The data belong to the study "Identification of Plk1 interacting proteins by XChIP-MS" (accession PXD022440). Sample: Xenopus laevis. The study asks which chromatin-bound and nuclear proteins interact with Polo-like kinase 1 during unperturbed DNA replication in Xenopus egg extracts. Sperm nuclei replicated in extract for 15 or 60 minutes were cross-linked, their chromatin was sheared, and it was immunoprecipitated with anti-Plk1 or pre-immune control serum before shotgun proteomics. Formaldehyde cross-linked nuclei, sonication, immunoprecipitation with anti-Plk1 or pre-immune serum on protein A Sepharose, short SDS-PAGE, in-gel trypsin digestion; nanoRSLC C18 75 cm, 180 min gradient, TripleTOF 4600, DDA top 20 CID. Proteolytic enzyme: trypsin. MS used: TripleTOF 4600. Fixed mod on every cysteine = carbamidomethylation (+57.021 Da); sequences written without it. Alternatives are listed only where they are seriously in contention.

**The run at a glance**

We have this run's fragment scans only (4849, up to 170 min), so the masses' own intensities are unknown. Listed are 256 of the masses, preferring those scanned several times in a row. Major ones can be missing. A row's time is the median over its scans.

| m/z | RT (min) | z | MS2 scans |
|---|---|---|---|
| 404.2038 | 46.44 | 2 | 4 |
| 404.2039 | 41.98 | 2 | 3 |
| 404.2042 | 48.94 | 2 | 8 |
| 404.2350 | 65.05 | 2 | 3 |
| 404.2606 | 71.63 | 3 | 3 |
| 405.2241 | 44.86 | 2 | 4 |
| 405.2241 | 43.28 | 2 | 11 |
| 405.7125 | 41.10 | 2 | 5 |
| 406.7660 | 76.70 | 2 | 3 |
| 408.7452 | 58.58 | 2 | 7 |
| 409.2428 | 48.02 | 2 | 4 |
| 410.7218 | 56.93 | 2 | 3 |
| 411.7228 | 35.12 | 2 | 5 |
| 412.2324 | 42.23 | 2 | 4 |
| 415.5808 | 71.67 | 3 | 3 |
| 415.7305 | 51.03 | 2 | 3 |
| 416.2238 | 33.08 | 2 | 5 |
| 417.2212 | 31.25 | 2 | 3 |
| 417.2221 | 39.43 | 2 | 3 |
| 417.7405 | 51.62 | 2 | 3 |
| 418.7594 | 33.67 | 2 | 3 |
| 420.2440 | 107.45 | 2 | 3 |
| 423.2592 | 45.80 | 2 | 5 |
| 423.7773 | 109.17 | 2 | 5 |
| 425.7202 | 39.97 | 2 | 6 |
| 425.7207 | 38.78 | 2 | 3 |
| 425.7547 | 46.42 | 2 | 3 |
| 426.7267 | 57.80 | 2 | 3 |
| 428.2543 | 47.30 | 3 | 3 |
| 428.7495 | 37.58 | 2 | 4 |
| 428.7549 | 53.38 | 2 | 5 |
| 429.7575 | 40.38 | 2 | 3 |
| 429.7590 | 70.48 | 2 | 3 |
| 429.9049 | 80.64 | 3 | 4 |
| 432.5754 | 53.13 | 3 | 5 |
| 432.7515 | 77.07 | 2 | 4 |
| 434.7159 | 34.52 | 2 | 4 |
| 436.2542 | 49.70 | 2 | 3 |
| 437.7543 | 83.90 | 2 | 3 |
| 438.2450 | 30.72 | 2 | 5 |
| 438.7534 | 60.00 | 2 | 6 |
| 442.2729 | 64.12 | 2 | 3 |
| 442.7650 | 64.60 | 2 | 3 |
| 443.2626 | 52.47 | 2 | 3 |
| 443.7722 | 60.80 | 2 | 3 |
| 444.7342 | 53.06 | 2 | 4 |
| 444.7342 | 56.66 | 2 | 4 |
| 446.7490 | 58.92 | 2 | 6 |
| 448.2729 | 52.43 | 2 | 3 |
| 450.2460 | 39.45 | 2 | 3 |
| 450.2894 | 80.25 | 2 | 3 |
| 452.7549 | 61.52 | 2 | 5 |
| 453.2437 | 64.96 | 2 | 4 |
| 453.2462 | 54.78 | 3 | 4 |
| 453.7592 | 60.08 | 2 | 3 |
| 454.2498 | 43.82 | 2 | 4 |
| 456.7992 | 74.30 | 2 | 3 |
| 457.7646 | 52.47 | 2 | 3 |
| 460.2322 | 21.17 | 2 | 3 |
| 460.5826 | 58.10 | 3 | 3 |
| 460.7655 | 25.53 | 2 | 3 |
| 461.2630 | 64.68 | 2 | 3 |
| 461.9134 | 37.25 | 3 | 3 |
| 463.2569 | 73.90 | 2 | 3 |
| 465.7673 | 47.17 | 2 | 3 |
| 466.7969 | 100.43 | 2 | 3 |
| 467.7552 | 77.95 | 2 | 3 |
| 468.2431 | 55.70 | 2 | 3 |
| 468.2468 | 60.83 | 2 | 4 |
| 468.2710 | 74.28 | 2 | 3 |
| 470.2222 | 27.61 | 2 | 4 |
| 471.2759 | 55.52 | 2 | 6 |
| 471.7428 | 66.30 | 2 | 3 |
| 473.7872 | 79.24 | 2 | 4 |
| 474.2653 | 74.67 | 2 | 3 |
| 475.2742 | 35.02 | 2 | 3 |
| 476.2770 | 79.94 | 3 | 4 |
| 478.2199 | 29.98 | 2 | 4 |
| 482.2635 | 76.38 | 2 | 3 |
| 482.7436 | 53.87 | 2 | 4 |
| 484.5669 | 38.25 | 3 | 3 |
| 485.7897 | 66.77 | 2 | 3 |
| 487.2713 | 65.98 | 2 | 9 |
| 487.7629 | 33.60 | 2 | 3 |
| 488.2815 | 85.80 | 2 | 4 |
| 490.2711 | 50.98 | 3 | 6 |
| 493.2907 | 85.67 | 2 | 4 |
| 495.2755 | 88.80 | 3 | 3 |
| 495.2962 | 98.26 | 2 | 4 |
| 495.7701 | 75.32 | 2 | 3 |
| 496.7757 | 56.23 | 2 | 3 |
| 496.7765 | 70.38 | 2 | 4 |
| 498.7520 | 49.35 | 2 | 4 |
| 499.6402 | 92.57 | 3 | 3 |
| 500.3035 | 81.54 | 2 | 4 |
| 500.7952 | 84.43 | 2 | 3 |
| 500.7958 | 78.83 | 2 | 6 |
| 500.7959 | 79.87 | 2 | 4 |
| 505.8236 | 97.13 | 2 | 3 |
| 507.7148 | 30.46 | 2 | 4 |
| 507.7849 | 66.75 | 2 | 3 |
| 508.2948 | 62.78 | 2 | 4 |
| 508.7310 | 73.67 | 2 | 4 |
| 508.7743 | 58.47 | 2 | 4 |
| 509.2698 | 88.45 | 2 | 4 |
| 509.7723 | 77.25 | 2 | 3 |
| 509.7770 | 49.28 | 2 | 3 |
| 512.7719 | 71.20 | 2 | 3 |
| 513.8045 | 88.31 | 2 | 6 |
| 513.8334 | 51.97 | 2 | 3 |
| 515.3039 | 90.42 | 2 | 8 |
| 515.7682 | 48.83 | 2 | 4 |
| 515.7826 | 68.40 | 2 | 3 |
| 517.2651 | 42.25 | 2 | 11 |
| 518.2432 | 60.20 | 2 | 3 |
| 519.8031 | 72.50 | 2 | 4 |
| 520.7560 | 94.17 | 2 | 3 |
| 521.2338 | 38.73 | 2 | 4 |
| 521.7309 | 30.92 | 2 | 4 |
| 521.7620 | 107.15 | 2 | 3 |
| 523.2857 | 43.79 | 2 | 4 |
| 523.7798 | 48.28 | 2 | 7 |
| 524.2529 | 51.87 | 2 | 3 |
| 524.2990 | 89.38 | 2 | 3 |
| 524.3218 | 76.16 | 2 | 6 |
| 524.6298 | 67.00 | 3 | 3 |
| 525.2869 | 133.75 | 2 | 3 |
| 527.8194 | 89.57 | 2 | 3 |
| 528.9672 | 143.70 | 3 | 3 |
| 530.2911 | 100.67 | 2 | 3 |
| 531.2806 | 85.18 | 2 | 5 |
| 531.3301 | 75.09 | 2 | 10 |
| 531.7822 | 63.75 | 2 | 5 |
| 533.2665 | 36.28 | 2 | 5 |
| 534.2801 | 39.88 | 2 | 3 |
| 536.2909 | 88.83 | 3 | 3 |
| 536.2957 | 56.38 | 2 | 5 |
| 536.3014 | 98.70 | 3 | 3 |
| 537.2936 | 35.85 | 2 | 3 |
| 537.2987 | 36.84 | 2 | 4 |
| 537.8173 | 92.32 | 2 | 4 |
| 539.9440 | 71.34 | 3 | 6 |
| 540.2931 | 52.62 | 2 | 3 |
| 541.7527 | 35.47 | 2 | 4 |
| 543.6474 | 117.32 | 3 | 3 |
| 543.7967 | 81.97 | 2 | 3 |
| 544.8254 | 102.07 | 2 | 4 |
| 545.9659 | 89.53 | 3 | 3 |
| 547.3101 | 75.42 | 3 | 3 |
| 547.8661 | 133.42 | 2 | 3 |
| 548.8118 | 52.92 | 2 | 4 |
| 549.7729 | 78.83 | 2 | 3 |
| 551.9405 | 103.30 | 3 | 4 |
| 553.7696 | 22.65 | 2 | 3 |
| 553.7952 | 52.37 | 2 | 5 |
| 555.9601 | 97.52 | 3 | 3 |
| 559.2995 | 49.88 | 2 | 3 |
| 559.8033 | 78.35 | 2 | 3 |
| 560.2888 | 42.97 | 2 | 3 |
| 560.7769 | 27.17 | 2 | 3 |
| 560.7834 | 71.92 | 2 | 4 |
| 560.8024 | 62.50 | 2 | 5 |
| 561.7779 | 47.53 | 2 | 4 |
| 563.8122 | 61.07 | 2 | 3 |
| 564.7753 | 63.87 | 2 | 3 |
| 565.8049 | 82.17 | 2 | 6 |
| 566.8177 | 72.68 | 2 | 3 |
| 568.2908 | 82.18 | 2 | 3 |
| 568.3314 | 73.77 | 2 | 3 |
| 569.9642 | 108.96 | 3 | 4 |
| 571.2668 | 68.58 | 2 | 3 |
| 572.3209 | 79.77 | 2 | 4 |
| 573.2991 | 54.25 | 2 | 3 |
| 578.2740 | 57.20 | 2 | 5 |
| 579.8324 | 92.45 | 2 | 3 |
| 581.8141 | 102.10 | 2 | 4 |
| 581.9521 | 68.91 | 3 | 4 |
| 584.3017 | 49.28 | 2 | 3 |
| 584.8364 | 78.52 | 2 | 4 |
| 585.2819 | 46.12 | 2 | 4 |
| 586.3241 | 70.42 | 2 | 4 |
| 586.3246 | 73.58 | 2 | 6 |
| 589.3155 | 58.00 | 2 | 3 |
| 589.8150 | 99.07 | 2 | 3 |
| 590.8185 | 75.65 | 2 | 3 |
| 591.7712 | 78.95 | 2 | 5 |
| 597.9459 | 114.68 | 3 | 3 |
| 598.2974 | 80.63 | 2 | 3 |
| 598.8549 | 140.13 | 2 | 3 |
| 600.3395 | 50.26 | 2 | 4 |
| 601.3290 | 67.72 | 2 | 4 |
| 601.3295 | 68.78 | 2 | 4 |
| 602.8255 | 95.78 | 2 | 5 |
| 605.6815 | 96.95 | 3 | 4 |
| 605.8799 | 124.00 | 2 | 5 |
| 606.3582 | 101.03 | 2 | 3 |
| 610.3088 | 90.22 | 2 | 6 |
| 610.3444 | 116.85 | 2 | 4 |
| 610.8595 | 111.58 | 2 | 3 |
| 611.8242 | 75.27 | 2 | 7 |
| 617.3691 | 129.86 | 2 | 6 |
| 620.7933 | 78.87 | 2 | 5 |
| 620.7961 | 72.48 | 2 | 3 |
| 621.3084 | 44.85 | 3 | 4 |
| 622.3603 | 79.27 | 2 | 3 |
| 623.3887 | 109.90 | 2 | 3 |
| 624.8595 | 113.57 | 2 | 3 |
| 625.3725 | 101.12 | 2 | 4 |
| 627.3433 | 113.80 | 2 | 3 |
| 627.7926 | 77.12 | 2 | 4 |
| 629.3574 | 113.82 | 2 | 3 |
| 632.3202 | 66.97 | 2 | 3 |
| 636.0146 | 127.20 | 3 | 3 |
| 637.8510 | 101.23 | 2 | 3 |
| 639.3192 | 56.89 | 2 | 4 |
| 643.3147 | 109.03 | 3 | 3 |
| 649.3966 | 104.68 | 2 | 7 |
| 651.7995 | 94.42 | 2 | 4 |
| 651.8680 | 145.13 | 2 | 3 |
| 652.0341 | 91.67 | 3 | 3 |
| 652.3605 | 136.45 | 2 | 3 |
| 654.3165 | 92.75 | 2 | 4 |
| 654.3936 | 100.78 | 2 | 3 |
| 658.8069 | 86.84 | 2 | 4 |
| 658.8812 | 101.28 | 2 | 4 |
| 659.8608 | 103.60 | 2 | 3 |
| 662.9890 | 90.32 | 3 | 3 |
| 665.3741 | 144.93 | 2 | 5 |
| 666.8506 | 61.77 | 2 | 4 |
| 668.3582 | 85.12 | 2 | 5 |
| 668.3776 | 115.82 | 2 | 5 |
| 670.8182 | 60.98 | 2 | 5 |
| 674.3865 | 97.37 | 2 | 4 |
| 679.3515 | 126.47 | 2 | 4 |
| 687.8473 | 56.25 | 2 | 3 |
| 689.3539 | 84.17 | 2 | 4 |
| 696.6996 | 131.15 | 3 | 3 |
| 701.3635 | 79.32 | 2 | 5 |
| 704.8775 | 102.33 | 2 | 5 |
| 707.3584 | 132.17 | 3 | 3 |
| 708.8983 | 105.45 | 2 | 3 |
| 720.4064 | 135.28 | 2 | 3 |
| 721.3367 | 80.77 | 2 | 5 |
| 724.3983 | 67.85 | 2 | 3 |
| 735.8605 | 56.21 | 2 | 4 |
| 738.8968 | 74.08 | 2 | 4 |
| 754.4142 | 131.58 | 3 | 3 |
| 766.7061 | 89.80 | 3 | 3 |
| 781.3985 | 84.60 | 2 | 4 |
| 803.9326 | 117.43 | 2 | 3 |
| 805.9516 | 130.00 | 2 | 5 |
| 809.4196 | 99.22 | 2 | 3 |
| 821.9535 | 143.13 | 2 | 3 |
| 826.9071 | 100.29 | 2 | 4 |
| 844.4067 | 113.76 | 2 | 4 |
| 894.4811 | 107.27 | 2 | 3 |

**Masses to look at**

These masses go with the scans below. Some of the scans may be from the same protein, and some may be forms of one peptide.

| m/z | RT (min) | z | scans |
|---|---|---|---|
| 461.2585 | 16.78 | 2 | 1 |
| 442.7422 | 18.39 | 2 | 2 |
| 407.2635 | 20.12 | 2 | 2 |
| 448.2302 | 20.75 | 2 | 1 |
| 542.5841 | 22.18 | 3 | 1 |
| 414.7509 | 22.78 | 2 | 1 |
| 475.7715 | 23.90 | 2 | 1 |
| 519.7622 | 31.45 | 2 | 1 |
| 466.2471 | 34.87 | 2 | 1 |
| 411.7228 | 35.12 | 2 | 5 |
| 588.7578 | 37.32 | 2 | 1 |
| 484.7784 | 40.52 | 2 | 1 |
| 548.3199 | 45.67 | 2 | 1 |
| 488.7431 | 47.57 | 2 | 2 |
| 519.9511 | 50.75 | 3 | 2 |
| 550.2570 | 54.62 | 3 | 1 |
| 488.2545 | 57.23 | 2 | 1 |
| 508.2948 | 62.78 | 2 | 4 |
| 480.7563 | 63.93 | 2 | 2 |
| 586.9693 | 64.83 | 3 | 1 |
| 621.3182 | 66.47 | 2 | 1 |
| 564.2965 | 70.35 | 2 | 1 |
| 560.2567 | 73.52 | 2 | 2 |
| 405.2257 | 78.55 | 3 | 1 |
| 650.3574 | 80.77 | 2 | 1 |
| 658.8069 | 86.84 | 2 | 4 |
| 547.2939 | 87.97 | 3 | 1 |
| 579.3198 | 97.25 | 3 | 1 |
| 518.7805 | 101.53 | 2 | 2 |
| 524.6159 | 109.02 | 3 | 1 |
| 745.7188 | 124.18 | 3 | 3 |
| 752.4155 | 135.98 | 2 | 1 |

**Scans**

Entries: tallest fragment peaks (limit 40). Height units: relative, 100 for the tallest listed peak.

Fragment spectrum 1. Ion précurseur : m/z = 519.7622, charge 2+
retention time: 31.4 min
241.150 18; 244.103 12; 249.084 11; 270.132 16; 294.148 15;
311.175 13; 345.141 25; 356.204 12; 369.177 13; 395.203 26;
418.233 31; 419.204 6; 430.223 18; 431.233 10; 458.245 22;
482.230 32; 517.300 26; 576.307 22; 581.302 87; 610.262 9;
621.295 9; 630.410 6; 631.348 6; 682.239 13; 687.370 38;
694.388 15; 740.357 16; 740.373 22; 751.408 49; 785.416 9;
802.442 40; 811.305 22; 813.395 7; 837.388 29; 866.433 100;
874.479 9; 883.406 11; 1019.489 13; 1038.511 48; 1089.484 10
Likeliest peptide: TADGIVSTM[Oxidation]K (very high)
From: Protein disulfide-isomerase (pdia3.L, A0A974DDA7)
Marked peaks:
m/z 294.148: y2+
m/z 395.203: y3+
m/z 482.230: y4+
m/z 581.302: y5+
m/z 694.388: y6+
m/z 751.408: y7+
m/z 866.433: y8+
m/z 345.141: b4+
m/z 418.233: y4-CH4SO+
m/z 517.300: y5-CH4SO+

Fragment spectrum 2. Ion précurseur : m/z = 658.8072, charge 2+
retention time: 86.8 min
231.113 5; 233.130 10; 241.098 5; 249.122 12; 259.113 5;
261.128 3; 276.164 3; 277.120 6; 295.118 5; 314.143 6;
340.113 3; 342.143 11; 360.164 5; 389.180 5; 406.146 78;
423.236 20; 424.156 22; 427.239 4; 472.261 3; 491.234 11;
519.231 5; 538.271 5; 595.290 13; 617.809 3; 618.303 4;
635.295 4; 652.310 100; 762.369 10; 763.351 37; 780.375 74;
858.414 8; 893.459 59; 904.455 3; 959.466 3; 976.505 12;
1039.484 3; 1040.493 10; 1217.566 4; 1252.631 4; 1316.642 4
Likeliest peptide: EFM[Oxidation]IQGGDFTR (very high)
From: Peptidyl-prolyl cis-trans isomerase (ppib.L, Q7SZ26)
Marked peaks:
m/z 276.164: y2+
m/z 423.236: y3+
m/z 538.271: y4+
m/z 595.290: y5+
m/z 652.310: y6+
m/z 780.375: y7+
m/z 893.459: y8+
m/z 1040.493: y9+
m/z 277.120: b2+
m/z 424.156: b3+
m/z 635.295: y6-NH3+
m/z 762.369: y7-H2O+
m/z 763.351: y7-NH3+
m/z 259.113: b2-H2O+
m/z 406.146: b3-H2O+
m/z 519.231: b4-H2O+
m/z 249.122: a2+
m/z 261.128: M[Oxidation]I internal

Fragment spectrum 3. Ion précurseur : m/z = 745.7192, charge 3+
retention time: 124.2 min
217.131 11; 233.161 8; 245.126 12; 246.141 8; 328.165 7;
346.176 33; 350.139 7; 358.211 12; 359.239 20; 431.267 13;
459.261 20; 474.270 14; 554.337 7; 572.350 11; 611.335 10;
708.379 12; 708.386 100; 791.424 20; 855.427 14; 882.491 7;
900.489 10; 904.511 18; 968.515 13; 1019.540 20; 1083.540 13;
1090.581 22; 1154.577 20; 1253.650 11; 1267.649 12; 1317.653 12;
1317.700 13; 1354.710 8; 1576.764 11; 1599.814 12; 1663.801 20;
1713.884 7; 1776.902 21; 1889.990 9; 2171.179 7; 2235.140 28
Likeliest peptide: TPFLLSGTTYADLM[Oxidation]PHDLAR (very high)
From: Trifunctional enzyme subunit beta, mitochondrial (hadhb.S, Q7ZTL0)
Marked peaks:
m/z 359.239: y3+
m/z 474.270: y4+
m/z 611.335: y5+
m/z 708.379: y6+
m/z 855.427: y7+
m/z 968.515: y8+
m/z 1083.540: y9+
m/z 1154.577: y10+
m/z 1317.653: y11+
m/z 1576.764: y14+
m/z 1663.801: y15+
m/z 1776.902: y16+
m/z 1889.990: y17+
m/z 346.176: b3+
m/z 459.261: b4+
m/z 572.350: b5+
m/z 1267.649: b12+
m/z 791.424: y7-CH4SO+
m/z 904.511: y8-CH4SO+
m/z 1019.540: y9-CH4SO+
m/z 1090.581: y10-CH4SO+
m/z 1253.650: y11-CH4SO+
m/z 328.165: b3-H2O+
m/z 554.337: b5-H2O+
m/z 900.489: b9-H2O+
m/z 2235.140: precursor+
m/z 350.139: YAD internal

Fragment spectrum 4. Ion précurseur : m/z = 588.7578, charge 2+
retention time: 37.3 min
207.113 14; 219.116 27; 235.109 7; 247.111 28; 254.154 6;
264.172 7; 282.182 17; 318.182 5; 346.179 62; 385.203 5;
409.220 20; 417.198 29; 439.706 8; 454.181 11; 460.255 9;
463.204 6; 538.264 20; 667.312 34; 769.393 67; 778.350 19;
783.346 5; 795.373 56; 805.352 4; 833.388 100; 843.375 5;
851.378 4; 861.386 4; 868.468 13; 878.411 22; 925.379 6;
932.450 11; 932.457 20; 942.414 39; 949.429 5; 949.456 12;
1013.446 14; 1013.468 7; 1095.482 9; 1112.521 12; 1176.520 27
Likeliest peptide: YAM[Oxidation]QEEFSR (very high)
From: Protein disulfide-isomerase (pdia3.L, A0A974DDA7)
Marked peaks:
m/z 409.220: y3+
m/z 538.264: y4+
m/z 667.312: y5+
m/z 795.373: y6+
m/z 942.414: y7+
m/z 1013.446: y8+
m/z 235.109: b2+
m/z 778.350: y6-NH3+
m/z 878.411: y7-CH4SO+
m/z 925.379: y7-NH3+
m/z 207.113: a2+

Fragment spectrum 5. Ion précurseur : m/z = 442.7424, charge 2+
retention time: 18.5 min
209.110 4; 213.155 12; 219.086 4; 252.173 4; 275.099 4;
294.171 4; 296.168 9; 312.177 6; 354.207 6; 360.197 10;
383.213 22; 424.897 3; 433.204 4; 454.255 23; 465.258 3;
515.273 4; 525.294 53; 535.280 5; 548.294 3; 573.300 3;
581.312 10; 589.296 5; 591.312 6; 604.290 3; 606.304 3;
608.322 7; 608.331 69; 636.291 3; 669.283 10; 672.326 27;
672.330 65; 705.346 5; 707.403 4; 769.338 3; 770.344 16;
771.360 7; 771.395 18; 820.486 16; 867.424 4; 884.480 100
Likeliest peptide: LVM[Oxidation]AAAHR (very high)
From: Trifunctional enzyme subunit beta, mitochondrial (hadhb.S, Q7ZTL0)
Marked peaks:
m/z 312.177: y2+
m/z 383.213: y3+
m/z 454.255: y4+
m/z 525.294: y5+
m/z 672.326: y6+
m/z 771.395: y7+
m/z 360.197: b3+
m/z 573.300: b6+
m/z 608.331: y6-CH4SO+
m/z 884.480: precursor+

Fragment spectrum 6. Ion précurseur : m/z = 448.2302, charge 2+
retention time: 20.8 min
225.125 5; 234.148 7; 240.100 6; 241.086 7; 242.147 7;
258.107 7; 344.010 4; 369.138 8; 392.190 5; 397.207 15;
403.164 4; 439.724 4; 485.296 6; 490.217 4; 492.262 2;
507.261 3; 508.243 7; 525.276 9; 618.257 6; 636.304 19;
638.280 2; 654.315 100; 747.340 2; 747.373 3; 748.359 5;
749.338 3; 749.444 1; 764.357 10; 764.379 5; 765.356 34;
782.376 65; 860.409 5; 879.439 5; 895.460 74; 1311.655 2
Likeliest peptide: IQEQYSK (very high)
From: Ferrochelatase, mitochondrial (fech, O57478)
Marked peaks:
m/z 234.148: y2+
m/z 397.207: y3+
m/z 525.276: y4+
m/z 654.315: y5+
m/z 782.376: y6+
m/z 242.147: b2+
m/z 749.338: b6+
m/z 507.261: y4-H2O+
m/z 508.243: y4-NH3+
m/z 636.304: y5-H2O+
m/z 764.357: y6-H2O+
m/z 765.356: y6-NH3+
m/z 225.125: b2-NH3+
m/z 439.724: precursor-NH3++
m/z 895.460: precursor+

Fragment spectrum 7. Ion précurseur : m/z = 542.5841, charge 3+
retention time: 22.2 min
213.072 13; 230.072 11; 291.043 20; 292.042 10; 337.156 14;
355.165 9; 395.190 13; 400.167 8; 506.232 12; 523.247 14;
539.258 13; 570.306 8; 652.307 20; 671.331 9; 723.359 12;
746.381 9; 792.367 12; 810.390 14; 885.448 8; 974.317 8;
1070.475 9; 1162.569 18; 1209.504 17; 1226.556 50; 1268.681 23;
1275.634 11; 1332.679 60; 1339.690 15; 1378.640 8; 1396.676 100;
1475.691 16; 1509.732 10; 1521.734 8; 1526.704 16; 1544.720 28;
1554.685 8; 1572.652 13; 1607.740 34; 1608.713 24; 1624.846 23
Likeliest peptide: DNGIRPSSM[Oxidation]EQM[Oxidation]TK (high)
From: Trifunctional enzyme subunit beta, mitochondrial (hadhb.S, Q7ZTL0)
Marked peaks:
m/z 395.190: y3+
m/z 523.247: y4+
m/z 652.307: y5+
m/z 400.167: y6++
m/z 1226.556: y10+
m/z 1396.676: y12+
m/z 506.232: y4-NH3+
m/z 1209.504: y10-NH3+
m/z 1275.634: y11-CH4SO+
m/z 1378.640: y12-H2O+
m/z 539.258: b5-NH3+

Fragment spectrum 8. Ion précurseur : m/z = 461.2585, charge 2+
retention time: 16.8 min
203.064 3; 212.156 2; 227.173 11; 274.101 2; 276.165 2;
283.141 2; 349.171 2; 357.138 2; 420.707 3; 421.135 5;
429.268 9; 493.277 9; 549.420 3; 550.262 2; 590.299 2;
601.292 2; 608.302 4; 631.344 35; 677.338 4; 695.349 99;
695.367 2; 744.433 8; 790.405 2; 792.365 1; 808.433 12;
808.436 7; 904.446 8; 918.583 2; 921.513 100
Likeliest peptide: IISDAM[Oxidation]KK (very high)
From: 60 kDa heat shock protein, mitochondrial (hspd1.S, Q6IP60)
Marked peaks:
m/z 493.277: y4+
m/z 608.302: y5+
m/z 227.173: b2+
m/z 790.405: y7-H2O+
m/z 203.064: SD internal
m/z 274.101: SDA internal
m/z 421.135: SDAM[Oxidation] internal

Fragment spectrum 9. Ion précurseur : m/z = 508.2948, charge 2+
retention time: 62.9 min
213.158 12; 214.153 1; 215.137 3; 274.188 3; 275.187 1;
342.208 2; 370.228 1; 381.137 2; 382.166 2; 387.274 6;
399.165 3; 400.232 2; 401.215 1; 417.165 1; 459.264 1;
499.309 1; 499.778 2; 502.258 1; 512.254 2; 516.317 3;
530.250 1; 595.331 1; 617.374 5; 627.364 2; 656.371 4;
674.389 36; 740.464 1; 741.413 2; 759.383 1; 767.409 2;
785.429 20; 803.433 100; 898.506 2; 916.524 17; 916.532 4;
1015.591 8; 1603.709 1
Likeliest peptide: VLEGTEIVR (very high)
From: Peptidyl-prolyl cis-trans isomerase (ppib.L, Q7SZ26)
Marked peaks:
m/z 274.188: y2+
m/z 387.274: y3+
m/z 516.317: y4+
m/z 617.374: y5+
m/z 674.389: y6+
m/z 803.433: y7+
m/z 916.524: y8+
m/z 213.158: b2+
m/z 342.208: b3+
m/z 656.371: y6-H2O+
m/z 785.429: y7-H2O+
m/z 898.506: y8-H2O+
m/z 499.778: precursor-NH3++
m/z 1015.591: precursor+
m/z 417.165: EGTE internal

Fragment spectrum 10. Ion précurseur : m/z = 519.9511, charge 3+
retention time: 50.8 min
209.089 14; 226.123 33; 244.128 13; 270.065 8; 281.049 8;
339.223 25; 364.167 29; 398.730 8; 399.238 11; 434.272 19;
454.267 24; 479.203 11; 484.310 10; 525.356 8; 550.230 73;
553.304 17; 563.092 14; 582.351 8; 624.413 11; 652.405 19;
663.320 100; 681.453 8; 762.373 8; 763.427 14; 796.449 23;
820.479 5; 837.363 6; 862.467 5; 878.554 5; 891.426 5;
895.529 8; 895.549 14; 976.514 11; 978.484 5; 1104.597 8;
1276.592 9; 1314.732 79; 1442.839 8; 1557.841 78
Likeliest peptide: DKPLKDVVIADCGK (very high)
From: Peptidyl-prolyl cis-trans isomerase (ppib.L, Q7SZ26)
Marked peaks:
m/z 364.167: y3+
m/z 550.230: y5+
m/z 663.320: y6+
m/z 762.373: y7+
m/z 1314.732: y12+
m/z 244.128: b2+
m/z 454.267: b4+
m/z 582.351: b5+
m/z 796.449: b7+
m/z 398.730: b7++
m/z 895.529: b8+
m/z 226.123: b2-H2O+
m/z 1557.841: precursor+
m/z 652.405: PLKDVV internal

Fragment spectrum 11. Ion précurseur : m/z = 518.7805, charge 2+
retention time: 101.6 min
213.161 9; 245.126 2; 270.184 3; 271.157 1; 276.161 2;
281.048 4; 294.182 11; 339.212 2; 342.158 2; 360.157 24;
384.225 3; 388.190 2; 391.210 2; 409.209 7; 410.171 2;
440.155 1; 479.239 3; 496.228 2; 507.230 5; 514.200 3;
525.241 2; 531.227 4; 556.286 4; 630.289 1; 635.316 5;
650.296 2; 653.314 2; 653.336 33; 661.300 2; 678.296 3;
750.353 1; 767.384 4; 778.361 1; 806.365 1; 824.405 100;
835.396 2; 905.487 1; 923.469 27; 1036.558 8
Likeliest peptide: IVGNPFDFK (very high)
From: aldehyde dehydrogenase (NAD(+)) (aldh2.L, Q6DCT5)
Marked peaks:
m/z 294.182: y2+
m/z 409.209: y3+
m/z 556.286: y4+
m/z 653.336: y5+
m/z 767.384: y6+
m/z 824.405: y7+
m/z 923.469: y8+
m/z 213.161: b2+
m/z 270.184: b3+
m/z 384.225: b4+
m/z 635.316: y5-H2O+
m/z 750.353: y6-NH3+
m/z 1036.558: precursor+
m/z 360.157: PFD internal
m/z 507.230: PFDF internal

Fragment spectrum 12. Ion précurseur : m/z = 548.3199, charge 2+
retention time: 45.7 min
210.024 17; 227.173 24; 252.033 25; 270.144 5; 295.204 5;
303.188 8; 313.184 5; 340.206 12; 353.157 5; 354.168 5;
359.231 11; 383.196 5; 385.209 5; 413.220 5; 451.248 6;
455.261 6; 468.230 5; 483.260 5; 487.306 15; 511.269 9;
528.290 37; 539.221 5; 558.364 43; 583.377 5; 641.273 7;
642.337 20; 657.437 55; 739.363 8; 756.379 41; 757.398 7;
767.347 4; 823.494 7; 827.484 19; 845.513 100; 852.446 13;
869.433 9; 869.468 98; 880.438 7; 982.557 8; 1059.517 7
Likeliest peptide: IILNNPQQR (very high)
From: Enoyl-CoA hydratase domain-containing protein 3, mitochondrial (echdc3, A9JS71)
Marked peaks:
m/z 528.290: y4+
m/z 642.337: y5+
m/z 756.379: y6+
m/z 869.468: y7+
m/z 982.557: y8+
m/z 227.173: b2+
m/z 511.269: y4-NH3+
m/z 739.363: y6-NH3+
m/z 852.446: y7-NH3+
m/z 483.260: y8-NH3++
m/z 455.261: ILNN internal

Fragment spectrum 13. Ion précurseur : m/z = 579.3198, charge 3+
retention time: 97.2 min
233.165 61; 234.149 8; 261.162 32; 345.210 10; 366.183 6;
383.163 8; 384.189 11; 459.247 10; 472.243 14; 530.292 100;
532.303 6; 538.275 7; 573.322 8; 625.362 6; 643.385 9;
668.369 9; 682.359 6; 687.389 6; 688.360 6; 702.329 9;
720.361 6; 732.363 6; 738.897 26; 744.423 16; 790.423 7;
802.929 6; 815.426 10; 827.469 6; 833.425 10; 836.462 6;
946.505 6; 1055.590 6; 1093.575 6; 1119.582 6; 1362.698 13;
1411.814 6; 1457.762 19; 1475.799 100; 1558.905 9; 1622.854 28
Likeliest peptide: LFLDKDLM[Oxidation]TLPAQSK (very high)
From: Ferrochelatase, mitochondrial (fech, O57478)
Marked peaks:
m/z 234.149: y2+
m/z 530.292: y5+
m/z 643.385: y6+
m/z 744.423: y7+
m/z 1119.582: y10+
m/z 1362.698: y12+
m/z 1475.799: y13+
m/z 1622.854: y14+
m/z 261.162: b2+
m/z 1093.575: b9+
m/z 625.362: y6-H2O+
m/z 1457.762: y13-H2O+
m/z 802.929: y14-H2O++
m/z 827.469: b7-H2O+
m/z 538.275: b9-H2O++
m/z 233.165: a2+
m/z 573.322: precursor-H2O+++
m/z 384.189: PAQS internal
m/z 472.243: LDKD internal

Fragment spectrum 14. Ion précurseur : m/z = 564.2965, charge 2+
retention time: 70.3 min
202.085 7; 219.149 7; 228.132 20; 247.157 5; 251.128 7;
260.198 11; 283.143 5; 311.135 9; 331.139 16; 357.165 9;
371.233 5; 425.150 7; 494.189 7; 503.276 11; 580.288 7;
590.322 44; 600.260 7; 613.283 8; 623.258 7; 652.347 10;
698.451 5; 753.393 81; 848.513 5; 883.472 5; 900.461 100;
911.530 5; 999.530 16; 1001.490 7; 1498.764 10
Likeliest peptide: GAVFYSNELK (very high)
From: Saccharopine dehydrogenase-like oxidoreductase (MGC84136, Q6GLY0)
Marked peaks:
m/z 260.198: y2+
m/z 503.276: y4+
m/z 590.322: y5+
m/z 753.393: y6+
m/z 900.461: y7+
m/z 999.530: y8+
m/z 228.132: b3+
m/z 371.233: y3-H2O+
m/z 202.085: SN internal
m/z 494.189: YSNE internal

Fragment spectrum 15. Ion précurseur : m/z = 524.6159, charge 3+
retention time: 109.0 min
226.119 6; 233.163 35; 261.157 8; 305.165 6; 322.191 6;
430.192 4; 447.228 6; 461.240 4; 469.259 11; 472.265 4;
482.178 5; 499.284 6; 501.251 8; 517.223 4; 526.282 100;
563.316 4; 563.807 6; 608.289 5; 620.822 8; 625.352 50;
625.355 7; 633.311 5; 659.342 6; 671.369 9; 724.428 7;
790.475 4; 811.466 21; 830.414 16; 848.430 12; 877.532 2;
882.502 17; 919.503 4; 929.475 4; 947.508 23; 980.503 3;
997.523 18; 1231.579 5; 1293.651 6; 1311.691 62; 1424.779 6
Likeliest peptide: FIADKDASVVGFFR (very high)
From: Protein disulfide-isomerase (pdia3.L, A0A974DDA7)
Marked peaks:
m/z 322.191: y2+
m/z 469.259: y3+
m/z 526.282: y4+
m/z 625.352: y5+
m/z 724.428: y6+
m/z 811.466: y7+
m/z 882.502: y8+
m/z 997.523: y9+
m/z 563.316: y10++
m/z 620.822: y11++
m/z 1311.691: y12+
m/z 1424.779: y13+
m/z 261.157: b2+
m/z 447.228: b4+
m/z 848.430: b8+
m/z 947.508: b9+
m/z 305.165: y2-NH3+
m/z 980.503: y9-NH3+
m/z 1293.651: y12-H2O+
m/z 830.414: b8-H2O+
m/z 929.475: b9-H2O+
m/z 233.163: a2+
m/z 919.503: a9+

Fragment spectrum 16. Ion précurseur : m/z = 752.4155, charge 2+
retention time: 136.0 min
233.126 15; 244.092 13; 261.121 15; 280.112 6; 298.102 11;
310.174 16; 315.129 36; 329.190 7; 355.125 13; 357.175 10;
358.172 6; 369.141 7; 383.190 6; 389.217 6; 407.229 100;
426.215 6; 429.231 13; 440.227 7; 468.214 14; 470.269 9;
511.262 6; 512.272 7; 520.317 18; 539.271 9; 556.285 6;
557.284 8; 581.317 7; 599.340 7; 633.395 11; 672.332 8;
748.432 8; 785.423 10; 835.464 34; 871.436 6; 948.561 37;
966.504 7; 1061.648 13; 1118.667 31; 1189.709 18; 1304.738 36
Likeliest peptide: AQDAGLLSDIIPYK (very high)
From: Trifunctional enzyme subunit beta, mitochondrial (hadhb.S, Q7ZTL0)
Marked peaks:
m/z 310.174: y2+
m/z 407.229: y3+
m/z 520.317: y4+
m/z 633.395: y5+
m/z 748.432: y6+
m/z 835.464: y7+
m/z 1118.667: y10+
m/z 315.129: b3+
m/z 389.217: y3-H2O+
m/z 298.102: b3-NH3+
m/z 369.141: b4-NH3+
m/z 966.504: b10-H2O+
m/z 244.092: QD internal

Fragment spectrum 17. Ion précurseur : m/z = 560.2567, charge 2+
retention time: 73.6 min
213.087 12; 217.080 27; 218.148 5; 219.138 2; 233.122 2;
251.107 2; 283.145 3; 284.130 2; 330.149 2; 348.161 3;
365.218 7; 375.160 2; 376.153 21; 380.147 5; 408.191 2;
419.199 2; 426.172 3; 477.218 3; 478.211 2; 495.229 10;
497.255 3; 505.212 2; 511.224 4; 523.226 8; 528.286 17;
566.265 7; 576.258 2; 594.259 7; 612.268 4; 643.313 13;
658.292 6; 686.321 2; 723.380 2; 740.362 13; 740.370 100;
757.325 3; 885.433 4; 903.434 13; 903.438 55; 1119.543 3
Likeliest peptide: SEYPDYFAK (very high)
From: a variant or close relative of NADH dehydrogenase [ubiquinone] 1 beta subcomplex subunit 9 (ndufb9.S, A0A974CKE1)
Marked peaks:
m/z 218.148: y2+
m/z 365.218: y3+
m/z 528.286: y4+
m/z 643.313: y5+
m/z 740.362: y6+
m/z 903.434: y7+
m/z 217.080: b2+
m/z 380.147: b3+
m/z 376.153: YPD internal
m/z 594.259: PDYFA internal

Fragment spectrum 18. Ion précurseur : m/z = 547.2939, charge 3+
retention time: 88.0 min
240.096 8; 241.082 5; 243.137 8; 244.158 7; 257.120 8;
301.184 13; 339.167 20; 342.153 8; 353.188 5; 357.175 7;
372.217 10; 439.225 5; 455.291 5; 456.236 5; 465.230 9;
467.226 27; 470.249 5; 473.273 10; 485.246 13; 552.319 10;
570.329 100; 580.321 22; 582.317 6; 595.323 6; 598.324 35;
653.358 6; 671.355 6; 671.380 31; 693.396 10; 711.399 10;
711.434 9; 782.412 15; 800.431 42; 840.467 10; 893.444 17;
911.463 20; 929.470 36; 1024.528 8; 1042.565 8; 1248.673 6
Likeliest peptide: EVQQLLEETPTAGPK (very high)
From: a variant or close relative of NADH dehydrogenase [ubiquinone] 1 beta subcomplex subunit 9 (ndufb9.S, A0A974CKE1)
Marked peaks:
m/z 301.184: y3+
m/z 372.217: y4+
m/z 473.273: y5+
m/z 570.329: y6+
m/z 671.380: y7+
m/z 800.431: y8+
m/z 929.470: y9+
m/z 465.230: y9++
m/z 357.175: b3+
m/z 598.324: b5+
m/z 711.399: b6+
m/z 552.319: y6-H2O+
m/z 653.358: y7-H2O+
m/z 782.412: y8-H2O+
m/z 911.463: y9-H2O+
m/z 456.236: y9-H2O++
m/z 1024.528: y10-H2O+
m/z 339.167: b3-H2O+
m/z 467.226: b4-H2O+
m/z 693.396: b6-H2O+
m/z 243.137: LE internal

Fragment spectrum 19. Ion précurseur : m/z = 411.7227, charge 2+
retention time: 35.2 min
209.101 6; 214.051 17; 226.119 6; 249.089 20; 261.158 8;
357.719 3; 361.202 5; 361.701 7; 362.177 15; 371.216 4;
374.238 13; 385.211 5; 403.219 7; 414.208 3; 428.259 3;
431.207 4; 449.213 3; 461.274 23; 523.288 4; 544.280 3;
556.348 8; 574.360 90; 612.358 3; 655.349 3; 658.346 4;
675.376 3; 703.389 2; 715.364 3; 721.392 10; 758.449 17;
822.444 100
Likeliest peptide: TM[Oxidation]LSLNK (very high)
From: Trifunctional enzyme subunit beta, mitochondrial (hadhb.S, Q7ZTL0)
Marked peaks:
m/z 261.158: y2+
m/z 374.238: y3+
m/z 461.274: y4+
m/z 574.360: y5+
m/z 721.392: y6+
m/z 361.202: y6++
m/z 249.089: b2+
m/z 362.177: b3+
m/z 449.213: b4+
m/z 556.348: y5-H2O+
m/z 703.389: y6-H2O+
m/z 385.211: b4-CH4SO+
m/z 544.280: b5-H2O+
m/z 403.219: precursor-NH3++
m/z 822.444: precursor+

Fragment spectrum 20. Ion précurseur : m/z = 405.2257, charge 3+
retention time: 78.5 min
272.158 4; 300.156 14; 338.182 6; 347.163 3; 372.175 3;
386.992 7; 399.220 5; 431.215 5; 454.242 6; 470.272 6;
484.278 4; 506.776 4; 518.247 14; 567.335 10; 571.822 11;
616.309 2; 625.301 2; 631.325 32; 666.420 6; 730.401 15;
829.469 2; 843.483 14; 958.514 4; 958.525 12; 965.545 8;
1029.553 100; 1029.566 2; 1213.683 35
Likeliest peptide: ALADLVLSHM[Oxidation]K (very high)
From: Ferrochelatase, mitochondrial (fech, O57478)
Marked peaks:
m/z 431.215: y3+
m/z 518.247: y4+
m/z 631.325: y5+
m/z 730.401: y6+
m/z 843.483: y7+
m/z 958.514: y8+
m/z 1029.553: y9+
m/z 571.822: y10++
m/z 484.278: b5+
m/z 567.335: y5-CH4SO+
m/z 399.220: precursor-H2O+++
m/z 1213.683: precursor+

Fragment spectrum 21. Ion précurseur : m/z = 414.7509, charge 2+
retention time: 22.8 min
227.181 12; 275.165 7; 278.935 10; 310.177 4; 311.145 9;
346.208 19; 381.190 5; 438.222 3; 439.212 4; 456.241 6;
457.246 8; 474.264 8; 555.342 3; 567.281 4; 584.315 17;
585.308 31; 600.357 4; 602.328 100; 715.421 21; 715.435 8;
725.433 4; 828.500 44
Likeliest peptide: LIQQAAGK (very high)
From: aldehyde dehydrogenase (NAD(+)) (aldh2.L, Q6DCT5)
Marked peaks:
m/z 346.208: y4+
m/z 474.264: y5+
m/z 602.328: y6+
m/z 715.421: y7+
m/z 457.246: y5-NH3+
m/z 585.308: y6-NH3+

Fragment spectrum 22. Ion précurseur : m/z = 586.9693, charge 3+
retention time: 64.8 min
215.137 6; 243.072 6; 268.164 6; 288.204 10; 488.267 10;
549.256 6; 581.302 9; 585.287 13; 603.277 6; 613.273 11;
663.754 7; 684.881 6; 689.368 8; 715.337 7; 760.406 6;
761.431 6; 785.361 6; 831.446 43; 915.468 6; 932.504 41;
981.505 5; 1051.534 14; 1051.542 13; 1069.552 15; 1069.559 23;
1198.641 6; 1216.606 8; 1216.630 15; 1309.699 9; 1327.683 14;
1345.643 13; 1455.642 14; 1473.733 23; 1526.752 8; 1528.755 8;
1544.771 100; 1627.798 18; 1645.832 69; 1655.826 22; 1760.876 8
Likeliest peptide: LTAEQFHTAASNAELR (very high)
From: MICOS complex subunit mic25-a (chchd6-a, Q6AX41)
Marked peaks:
m/z 288.204: y2+
m/z 689.368: y6+
m/z 760.406: y7+
m/z 831.446: y8+
m/z 932.504: y9+
m/z 1069.552: y10+
m/z 1216.606: y11+
m/z 1473.733: y13+
m/z 1544.771: y14+
m/z 1645.832: y15+
m/z 915.468: y9-NH3+
m/z 1051.534: y10-H2O+
m/z 1526.752: y14-H2O+
m/z 1627.798: y15-H2O+
m/z 268.164: b3-H2O+
m/z 981.505: b9-H2O+
m/z 581.302: precursor-NH3+++

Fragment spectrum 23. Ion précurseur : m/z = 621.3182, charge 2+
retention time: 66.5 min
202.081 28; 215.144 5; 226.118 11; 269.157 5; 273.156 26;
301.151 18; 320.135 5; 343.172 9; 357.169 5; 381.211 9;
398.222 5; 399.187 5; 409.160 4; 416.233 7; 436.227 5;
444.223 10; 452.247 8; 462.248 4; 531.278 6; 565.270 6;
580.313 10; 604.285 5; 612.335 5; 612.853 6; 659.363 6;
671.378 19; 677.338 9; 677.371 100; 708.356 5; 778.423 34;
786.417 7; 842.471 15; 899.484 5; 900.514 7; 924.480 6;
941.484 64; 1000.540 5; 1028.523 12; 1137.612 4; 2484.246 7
Likeliest peptide: SGGVYTPGAAFSK (very high)
From: Saccharopine dehydrogenase-like oxidoreductase (MGC84136, Q6GLY0)
Marked peaks:
m/z 381.211: y3+
m/z 452.247: y4+
m/z 580.313: y6+
m/z 677.371: y7+
m/z 778.423: y8+
m/z 941.484: y9+
m/z 202.081: b3+
m/z 301.151: b4+
m/z 565.270: b6+
m/z 659.363: y7-H2O+
m/z 273.156: a4+
m/z 226.118: PGA internal

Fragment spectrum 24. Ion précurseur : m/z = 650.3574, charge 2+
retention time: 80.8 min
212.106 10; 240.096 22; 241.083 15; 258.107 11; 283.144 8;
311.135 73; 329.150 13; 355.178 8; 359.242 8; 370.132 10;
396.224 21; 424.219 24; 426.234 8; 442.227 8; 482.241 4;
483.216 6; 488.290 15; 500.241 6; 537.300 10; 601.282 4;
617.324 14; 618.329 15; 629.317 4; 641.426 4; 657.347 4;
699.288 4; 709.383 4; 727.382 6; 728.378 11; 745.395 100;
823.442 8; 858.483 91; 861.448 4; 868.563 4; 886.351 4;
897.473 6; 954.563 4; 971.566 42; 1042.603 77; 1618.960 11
Likeliest peptide: EQALIQEELAR (very high)
From: MICOS complex subunit mic25-a (chchd6-a, Q6AX41)
Marked peaks:
m/z 359.242: y3+
m/z 488.290: y4+
m/z 617.324: y5+
m/z 745.395: y6+
m/z 858.483: y7+
m/z 971.566: y8+
m/z 1042.603: y9+
m/z 258.107: b2+
m/z 329.150: b3+
m/z 727.382: y6-H2O+
m/z 728.378: y6-NH3+
m/z 240.096: b2-H2O+
m/z 241.083: b2-NH3+
m/z 311.135: b3-H2O+
m/z 424.219: b4-H2O+
m/z 500.241: IQEE internal

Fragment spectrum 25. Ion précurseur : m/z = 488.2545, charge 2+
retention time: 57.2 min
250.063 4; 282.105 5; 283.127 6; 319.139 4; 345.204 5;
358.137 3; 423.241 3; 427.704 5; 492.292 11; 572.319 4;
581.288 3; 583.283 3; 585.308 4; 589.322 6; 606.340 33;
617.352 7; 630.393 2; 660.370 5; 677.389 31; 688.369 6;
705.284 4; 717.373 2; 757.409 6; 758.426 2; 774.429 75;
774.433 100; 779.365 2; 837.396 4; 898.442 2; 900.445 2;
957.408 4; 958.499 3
Likeliest peptide: SNPANFGLR (high)
From: Small ribosomal subunit protein mS25 (mrps25.L, A5D8M3)
Marked peaks:
m/z 492.292: y4+
m/z 606.340: y5+
m/z 774.429: y7+
m/z 757.409: y7-NH3+
m/z 282.105: b3-NH3+
m/z 319.139: NFG internal

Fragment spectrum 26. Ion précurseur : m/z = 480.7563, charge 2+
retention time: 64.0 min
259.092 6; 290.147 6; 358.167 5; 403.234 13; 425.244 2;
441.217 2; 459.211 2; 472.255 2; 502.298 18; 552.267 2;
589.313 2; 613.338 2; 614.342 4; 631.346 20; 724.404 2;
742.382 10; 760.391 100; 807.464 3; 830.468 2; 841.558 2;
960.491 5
Likeliest peptide: SIEEVIDR (very high)
From: aldehyde dehydrogenase (NAD(+)) (aldh2.L, Q6DCT5)
Marked peaks:
m/z 290.147: y2+
m/z 403.234: y3+
m/z 502.298: y4+
m/z 631.346: y5+
m/z 760.391: y6+
m/z 459.211: b4+
m/z 613.338: y5-H2O+
m/z 742.382: y6-H2O+
m/z 259.092: EE internal

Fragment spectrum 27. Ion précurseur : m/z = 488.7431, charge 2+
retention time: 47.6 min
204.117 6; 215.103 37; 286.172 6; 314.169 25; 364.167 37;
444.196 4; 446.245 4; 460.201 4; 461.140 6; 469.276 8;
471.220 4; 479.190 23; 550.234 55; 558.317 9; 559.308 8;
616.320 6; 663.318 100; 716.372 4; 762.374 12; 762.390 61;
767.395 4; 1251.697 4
Relative to scan 10, this peptide measures about 581.36 Da lighter. The peaks in common include that scan's y3+, y5+, y6+ and y7+. Shifted by that mass: that scan's b8+ to 314.169 (b3+ here).
Likeliest peptide: DVVIADCGK (very high)
From: Peptidyl-prolyl cis-trans isomerase (ppib.L, Q7SZ26)
Marked peaks:
m/z 364.167: y3+
m/z 479.190: y4+
m/z 550.234: y5+
m/z 663.318: y6+
m/z 762.374: y7+
m/z 215.103: b2+
m/z 314.169: b3+
m/z 286.172: a3+

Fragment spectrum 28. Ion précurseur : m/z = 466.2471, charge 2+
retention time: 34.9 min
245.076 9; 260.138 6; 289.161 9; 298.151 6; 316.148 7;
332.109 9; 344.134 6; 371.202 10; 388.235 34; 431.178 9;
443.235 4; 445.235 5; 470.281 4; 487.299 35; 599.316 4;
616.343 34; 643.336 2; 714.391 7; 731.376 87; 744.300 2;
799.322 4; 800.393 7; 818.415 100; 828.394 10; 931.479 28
Likeliest peptide: LSDEVVNR (very high)
From: MICOS complex subunit mic25-a (chchd6-a, Q6AX41)
Marked peaks:
m/z 289.161: y2+
m/z 388.235: y3+
m/z 487.299: y4+
m/z 616.343: y5+
m/z 731.376: y6+
m/z 818.415: y7+
m/z 316.148: b3+
m/z 643.336: b6+
m/z 371.202: y3-NH3+
m/z 470.281: y4-NH3+
m/z 599.316: y5-NH3+
m/z 800.393: y7-H2O+
m/z 332.109: SDE internal
m/z 431.178: SDEV internal

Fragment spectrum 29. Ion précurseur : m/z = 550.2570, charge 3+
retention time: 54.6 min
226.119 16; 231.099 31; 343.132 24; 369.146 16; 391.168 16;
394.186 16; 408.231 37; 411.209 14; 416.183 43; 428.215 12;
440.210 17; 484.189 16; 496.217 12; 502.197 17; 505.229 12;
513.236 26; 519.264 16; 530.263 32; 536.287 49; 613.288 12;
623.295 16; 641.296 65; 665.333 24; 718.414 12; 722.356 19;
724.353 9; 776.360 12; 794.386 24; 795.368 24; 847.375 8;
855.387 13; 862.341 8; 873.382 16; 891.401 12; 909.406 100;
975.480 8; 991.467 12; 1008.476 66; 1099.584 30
Likeliest peptide: TEQGPQVDEEQFNK (very high)
From: aldehyde dehydrogenase (NAD(+)) (aldh2.L, Q6DCT5)
Marked peaks:
m/z 408.231: y3+
m/z 536.287: y4+
m/z 665.333: y5+
m/z 794.386: y6+
m/z 909.406: y7+
m/z 1008.476: y8+
m/z 231.099: b2+
m/z 416.183: b4+
m/z 513.236: b5+
m/z 641.296: b6+
m/z 855.387: b8+
m/z 519.264: y4-NH3+
m/z 776.360: y6-H2O+
m/z 891.401: y7-H2O+
m/z 722.356: b7-H2O+
m/z 226.119: PQ internal

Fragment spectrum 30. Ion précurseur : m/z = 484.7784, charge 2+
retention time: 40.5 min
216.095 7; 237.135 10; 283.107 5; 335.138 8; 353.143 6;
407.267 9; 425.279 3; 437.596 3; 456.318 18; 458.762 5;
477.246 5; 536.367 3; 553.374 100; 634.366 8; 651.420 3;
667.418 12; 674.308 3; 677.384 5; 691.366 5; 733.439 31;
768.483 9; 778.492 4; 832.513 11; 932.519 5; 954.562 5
Likeliest peptide: EATNPPVIK (high)
From: Protein disulfide-isomerase (pdia3.L, A0A974DDA7)
Marked peaks:
m/z 456.318: y4+
m/z 553.374: y5+
m/z 667.418: y6+
m/z 407.267: PPVI internal

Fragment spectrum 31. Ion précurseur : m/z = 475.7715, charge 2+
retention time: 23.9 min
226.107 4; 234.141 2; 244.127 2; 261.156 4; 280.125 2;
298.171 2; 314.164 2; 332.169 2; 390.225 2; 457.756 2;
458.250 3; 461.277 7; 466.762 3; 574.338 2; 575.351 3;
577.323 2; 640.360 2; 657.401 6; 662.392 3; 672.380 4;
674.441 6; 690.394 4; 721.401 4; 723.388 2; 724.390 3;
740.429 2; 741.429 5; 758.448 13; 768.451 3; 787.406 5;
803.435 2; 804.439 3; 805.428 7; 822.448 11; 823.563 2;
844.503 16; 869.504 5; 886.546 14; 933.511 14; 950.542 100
Compared with scan 19, the neutral mass is about 128.10 Da heavier. Recurring here: scan 19's y2+, y4+ and y6+.
Likeliest peptide: KTM[Oxidation]LSLNK (very high)
From: Trifunctional enzyme subunit beta, mitochondrial (hadhb.S, Q7ZTL0)
Marked peaks:
m/z 261.156: y2+
m/z 461.277: y4+
m/z 721.401: y6+
m/z 822.448: y7+
m/z 690.394: b6+
m/z 804.439: b7+
m/z 657.401: y6-CH4SO+
m/z 758.448: y7-CH4SO+
m/z 805.428: y7-NH3+
m/z 672.380: b6-H2O+
m/z 787.406: b7-NH3+
m/z 950.542: precursor+

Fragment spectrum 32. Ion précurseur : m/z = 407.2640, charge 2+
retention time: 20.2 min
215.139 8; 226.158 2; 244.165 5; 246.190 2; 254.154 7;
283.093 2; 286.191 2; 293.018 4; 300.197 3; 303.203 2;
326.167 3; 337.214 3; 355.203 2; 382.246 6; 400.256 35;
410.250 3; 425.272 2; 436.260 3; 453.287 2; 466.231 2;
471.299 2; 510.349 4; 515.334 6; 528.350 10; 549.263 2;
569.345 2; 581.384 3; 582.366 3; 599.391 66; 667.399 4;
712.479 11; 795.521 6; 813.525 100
Likeliest peptide: TLAKPGVK (very high)
From: Trifunctional enzyme subunit beta, mitochondrial (hadhb.S, Q7ZTL0)
Marked peaks:
m/z 303.203: y3+
m/z 400.256: y4+
m/z 528.350: y5+
m/z 599.391: y6+
m/z 300.197: y6++
m/z 712.479: y7+
m/z 215.139: b2+
m/z 382.246: y4-H2O+
m/z 582.366: y6-NH3+
m/z 813.525: precursor+
m/z 226.158: KP internal

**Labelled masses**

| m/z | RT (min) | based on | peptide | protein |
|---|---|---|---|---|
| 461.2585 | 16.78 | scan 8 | IISDAM[Oxidation]KK | hspd1.S |
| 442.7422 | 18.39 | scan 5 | LVM[Oxidation]AAAHR | hadhb.S |
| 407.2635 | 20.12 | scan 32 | TLAKPGVK | hadhb.S |
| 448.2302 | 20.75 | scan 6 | IQEQYSK | fech |
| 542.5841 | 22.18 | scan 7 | DNGIRPSSM[Oxidation]EQM[Oxidation]TK | hadhb.S |
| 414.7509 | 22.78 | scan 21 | LIQQAAGK | aldh2.L |
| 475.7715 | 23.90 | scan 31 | KTM[Oxidation]LSLNK | hadhb.S |
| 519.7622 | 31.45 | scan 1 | TADGIVSTM[Oxidation]K | pdia3.L |
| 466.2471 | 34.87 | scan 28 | LSDEVVNR | chchd6-a |
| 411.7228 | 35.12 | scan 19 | TM[Oxidation]LSLNK | hadhb.S |
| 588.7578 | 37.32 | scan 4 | YAM[Oxidation]QEEFSR | pdia3.L |
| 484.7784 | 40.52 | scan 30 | EATNPPVIK | pdia3.L |
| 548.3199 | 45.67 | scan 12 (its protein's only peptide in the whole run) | IILNNPQQR | echdc3 (rests on one peptide) |
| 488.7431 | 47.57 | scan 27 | DVVIADCGK | ppib.L |
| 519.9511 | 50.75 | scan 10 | DKPLKDVVIADCGK | ppib.L |
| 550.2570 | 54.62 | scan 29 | TEQGPQVDEEQFNK | aldh2.L |
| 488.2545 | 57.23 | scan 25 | SNPANFGLR | mrps25.L |
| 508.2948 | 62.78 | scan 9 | VLEGTEIVR | ppib.L |
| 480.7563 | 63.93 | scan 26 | SIEEVIDR | aldh2.L |
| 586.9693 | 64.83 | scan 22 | LTAEQFHTAASNAELR | chchd6-a |
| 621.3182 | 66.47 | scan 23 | SGGVYTPGAAFSK | Saccharopine dehydrogenase-like oxidoreductase (Q6GLY0) |
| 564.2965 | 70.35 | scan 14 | GAVFYSNELK | Saccharopine dehydrogenase-like oxidoreductase (Q6GLY0) |
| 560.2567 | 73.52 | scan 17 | SEYPDYFAK | a variant or close relative of ndufb9.S |
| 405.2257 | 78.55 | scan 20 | ALADLVLSHM[Oxidation]K | fech |
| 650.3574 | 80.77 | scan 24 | EQALIQEELAR | chchd6-a |
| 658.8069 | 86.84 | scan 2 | EFM[Oxidation]IQGGDFTR | ppib.L |
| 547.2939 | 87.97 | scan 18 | EVQQLLEETPTAGPK | a variant or close relative of ndufb9.S |
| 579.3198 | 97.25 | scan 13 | LFLDKDLM[Oxidation]TLPAQSK | fech |
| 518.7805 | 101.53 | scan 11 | IVGNPFDFK | aldh2.L |
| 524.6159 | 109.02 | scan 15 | FIADKDASVVGFFR | pdia3.L |
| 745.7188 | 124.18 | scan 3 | TPFLLSGTTYADLM[Oxidation]PHDLAR | hadhb.S |
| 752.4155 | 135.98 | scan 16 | AQDAGLLSDIIPYK | hadhb.S |

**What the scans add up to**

- Scans 1, 4, 15 and 30: 4 peptides of Protein disulfide-isomerase (pdia3.L, A0A974DDA7). These scans cover residues 115-124, 143-156, 332-340 and 479-487 of its 500 residues.
- Scans 2, 9, 10 and 27: 4 peptides of Peptidyl-prolyl cis-trans isomerase (ppib.L, Q7SZ26). These scans cover residues 99-109, 172-180 and 191-204 of its 216 residues.
- Scans 3, 5, 7, 16, 19, 31 and 32: 7 peptides of Trifunctional enzyme subunit beta, mitochondrial (hadhb.S, Q7ZTL0). These scans cover residues 41-48, 58-77, 177-184, 251-264, 274-287 and 433-440 of its 470 residues.
- Scans 6, 13 and 20: 3 peptides of Ferrochelatase, mitochondrial (fech, O57478). These scans cover residues 79-93, 106-112 and 367-377 of its 411 residues.
- Scans 11, 21, 26 and 29: 4 peptides of aldehyde dehydrogenase (NAD(+)) (aldh2.L, Q6DCT5). These scans cover residues 273-280, 351-373 and 433-440 of its 521 residues.
- Scans 14 and 23: 2 peptides of Saccharopine dehydrogenase-like oxidoreductase (MGC84136, Q6GLY0). These scans cover residues 233-242 and 395-407 of its 429 residues.
- Scans 17 and 18: 2 peptides of NADH dehydrogenase [ubiquinone] 1 beta subcomplex subunit 9 (ndufb9.S, A0A974CKE1) or of its close relatives.
- Scans 22, 24 and 28: 3 peptides of MICOS complex subunit mic25-a (chchd6-a, Q6AX41). These scans cover residues 29-36, 105-115 and 191-206 of its 260 residues.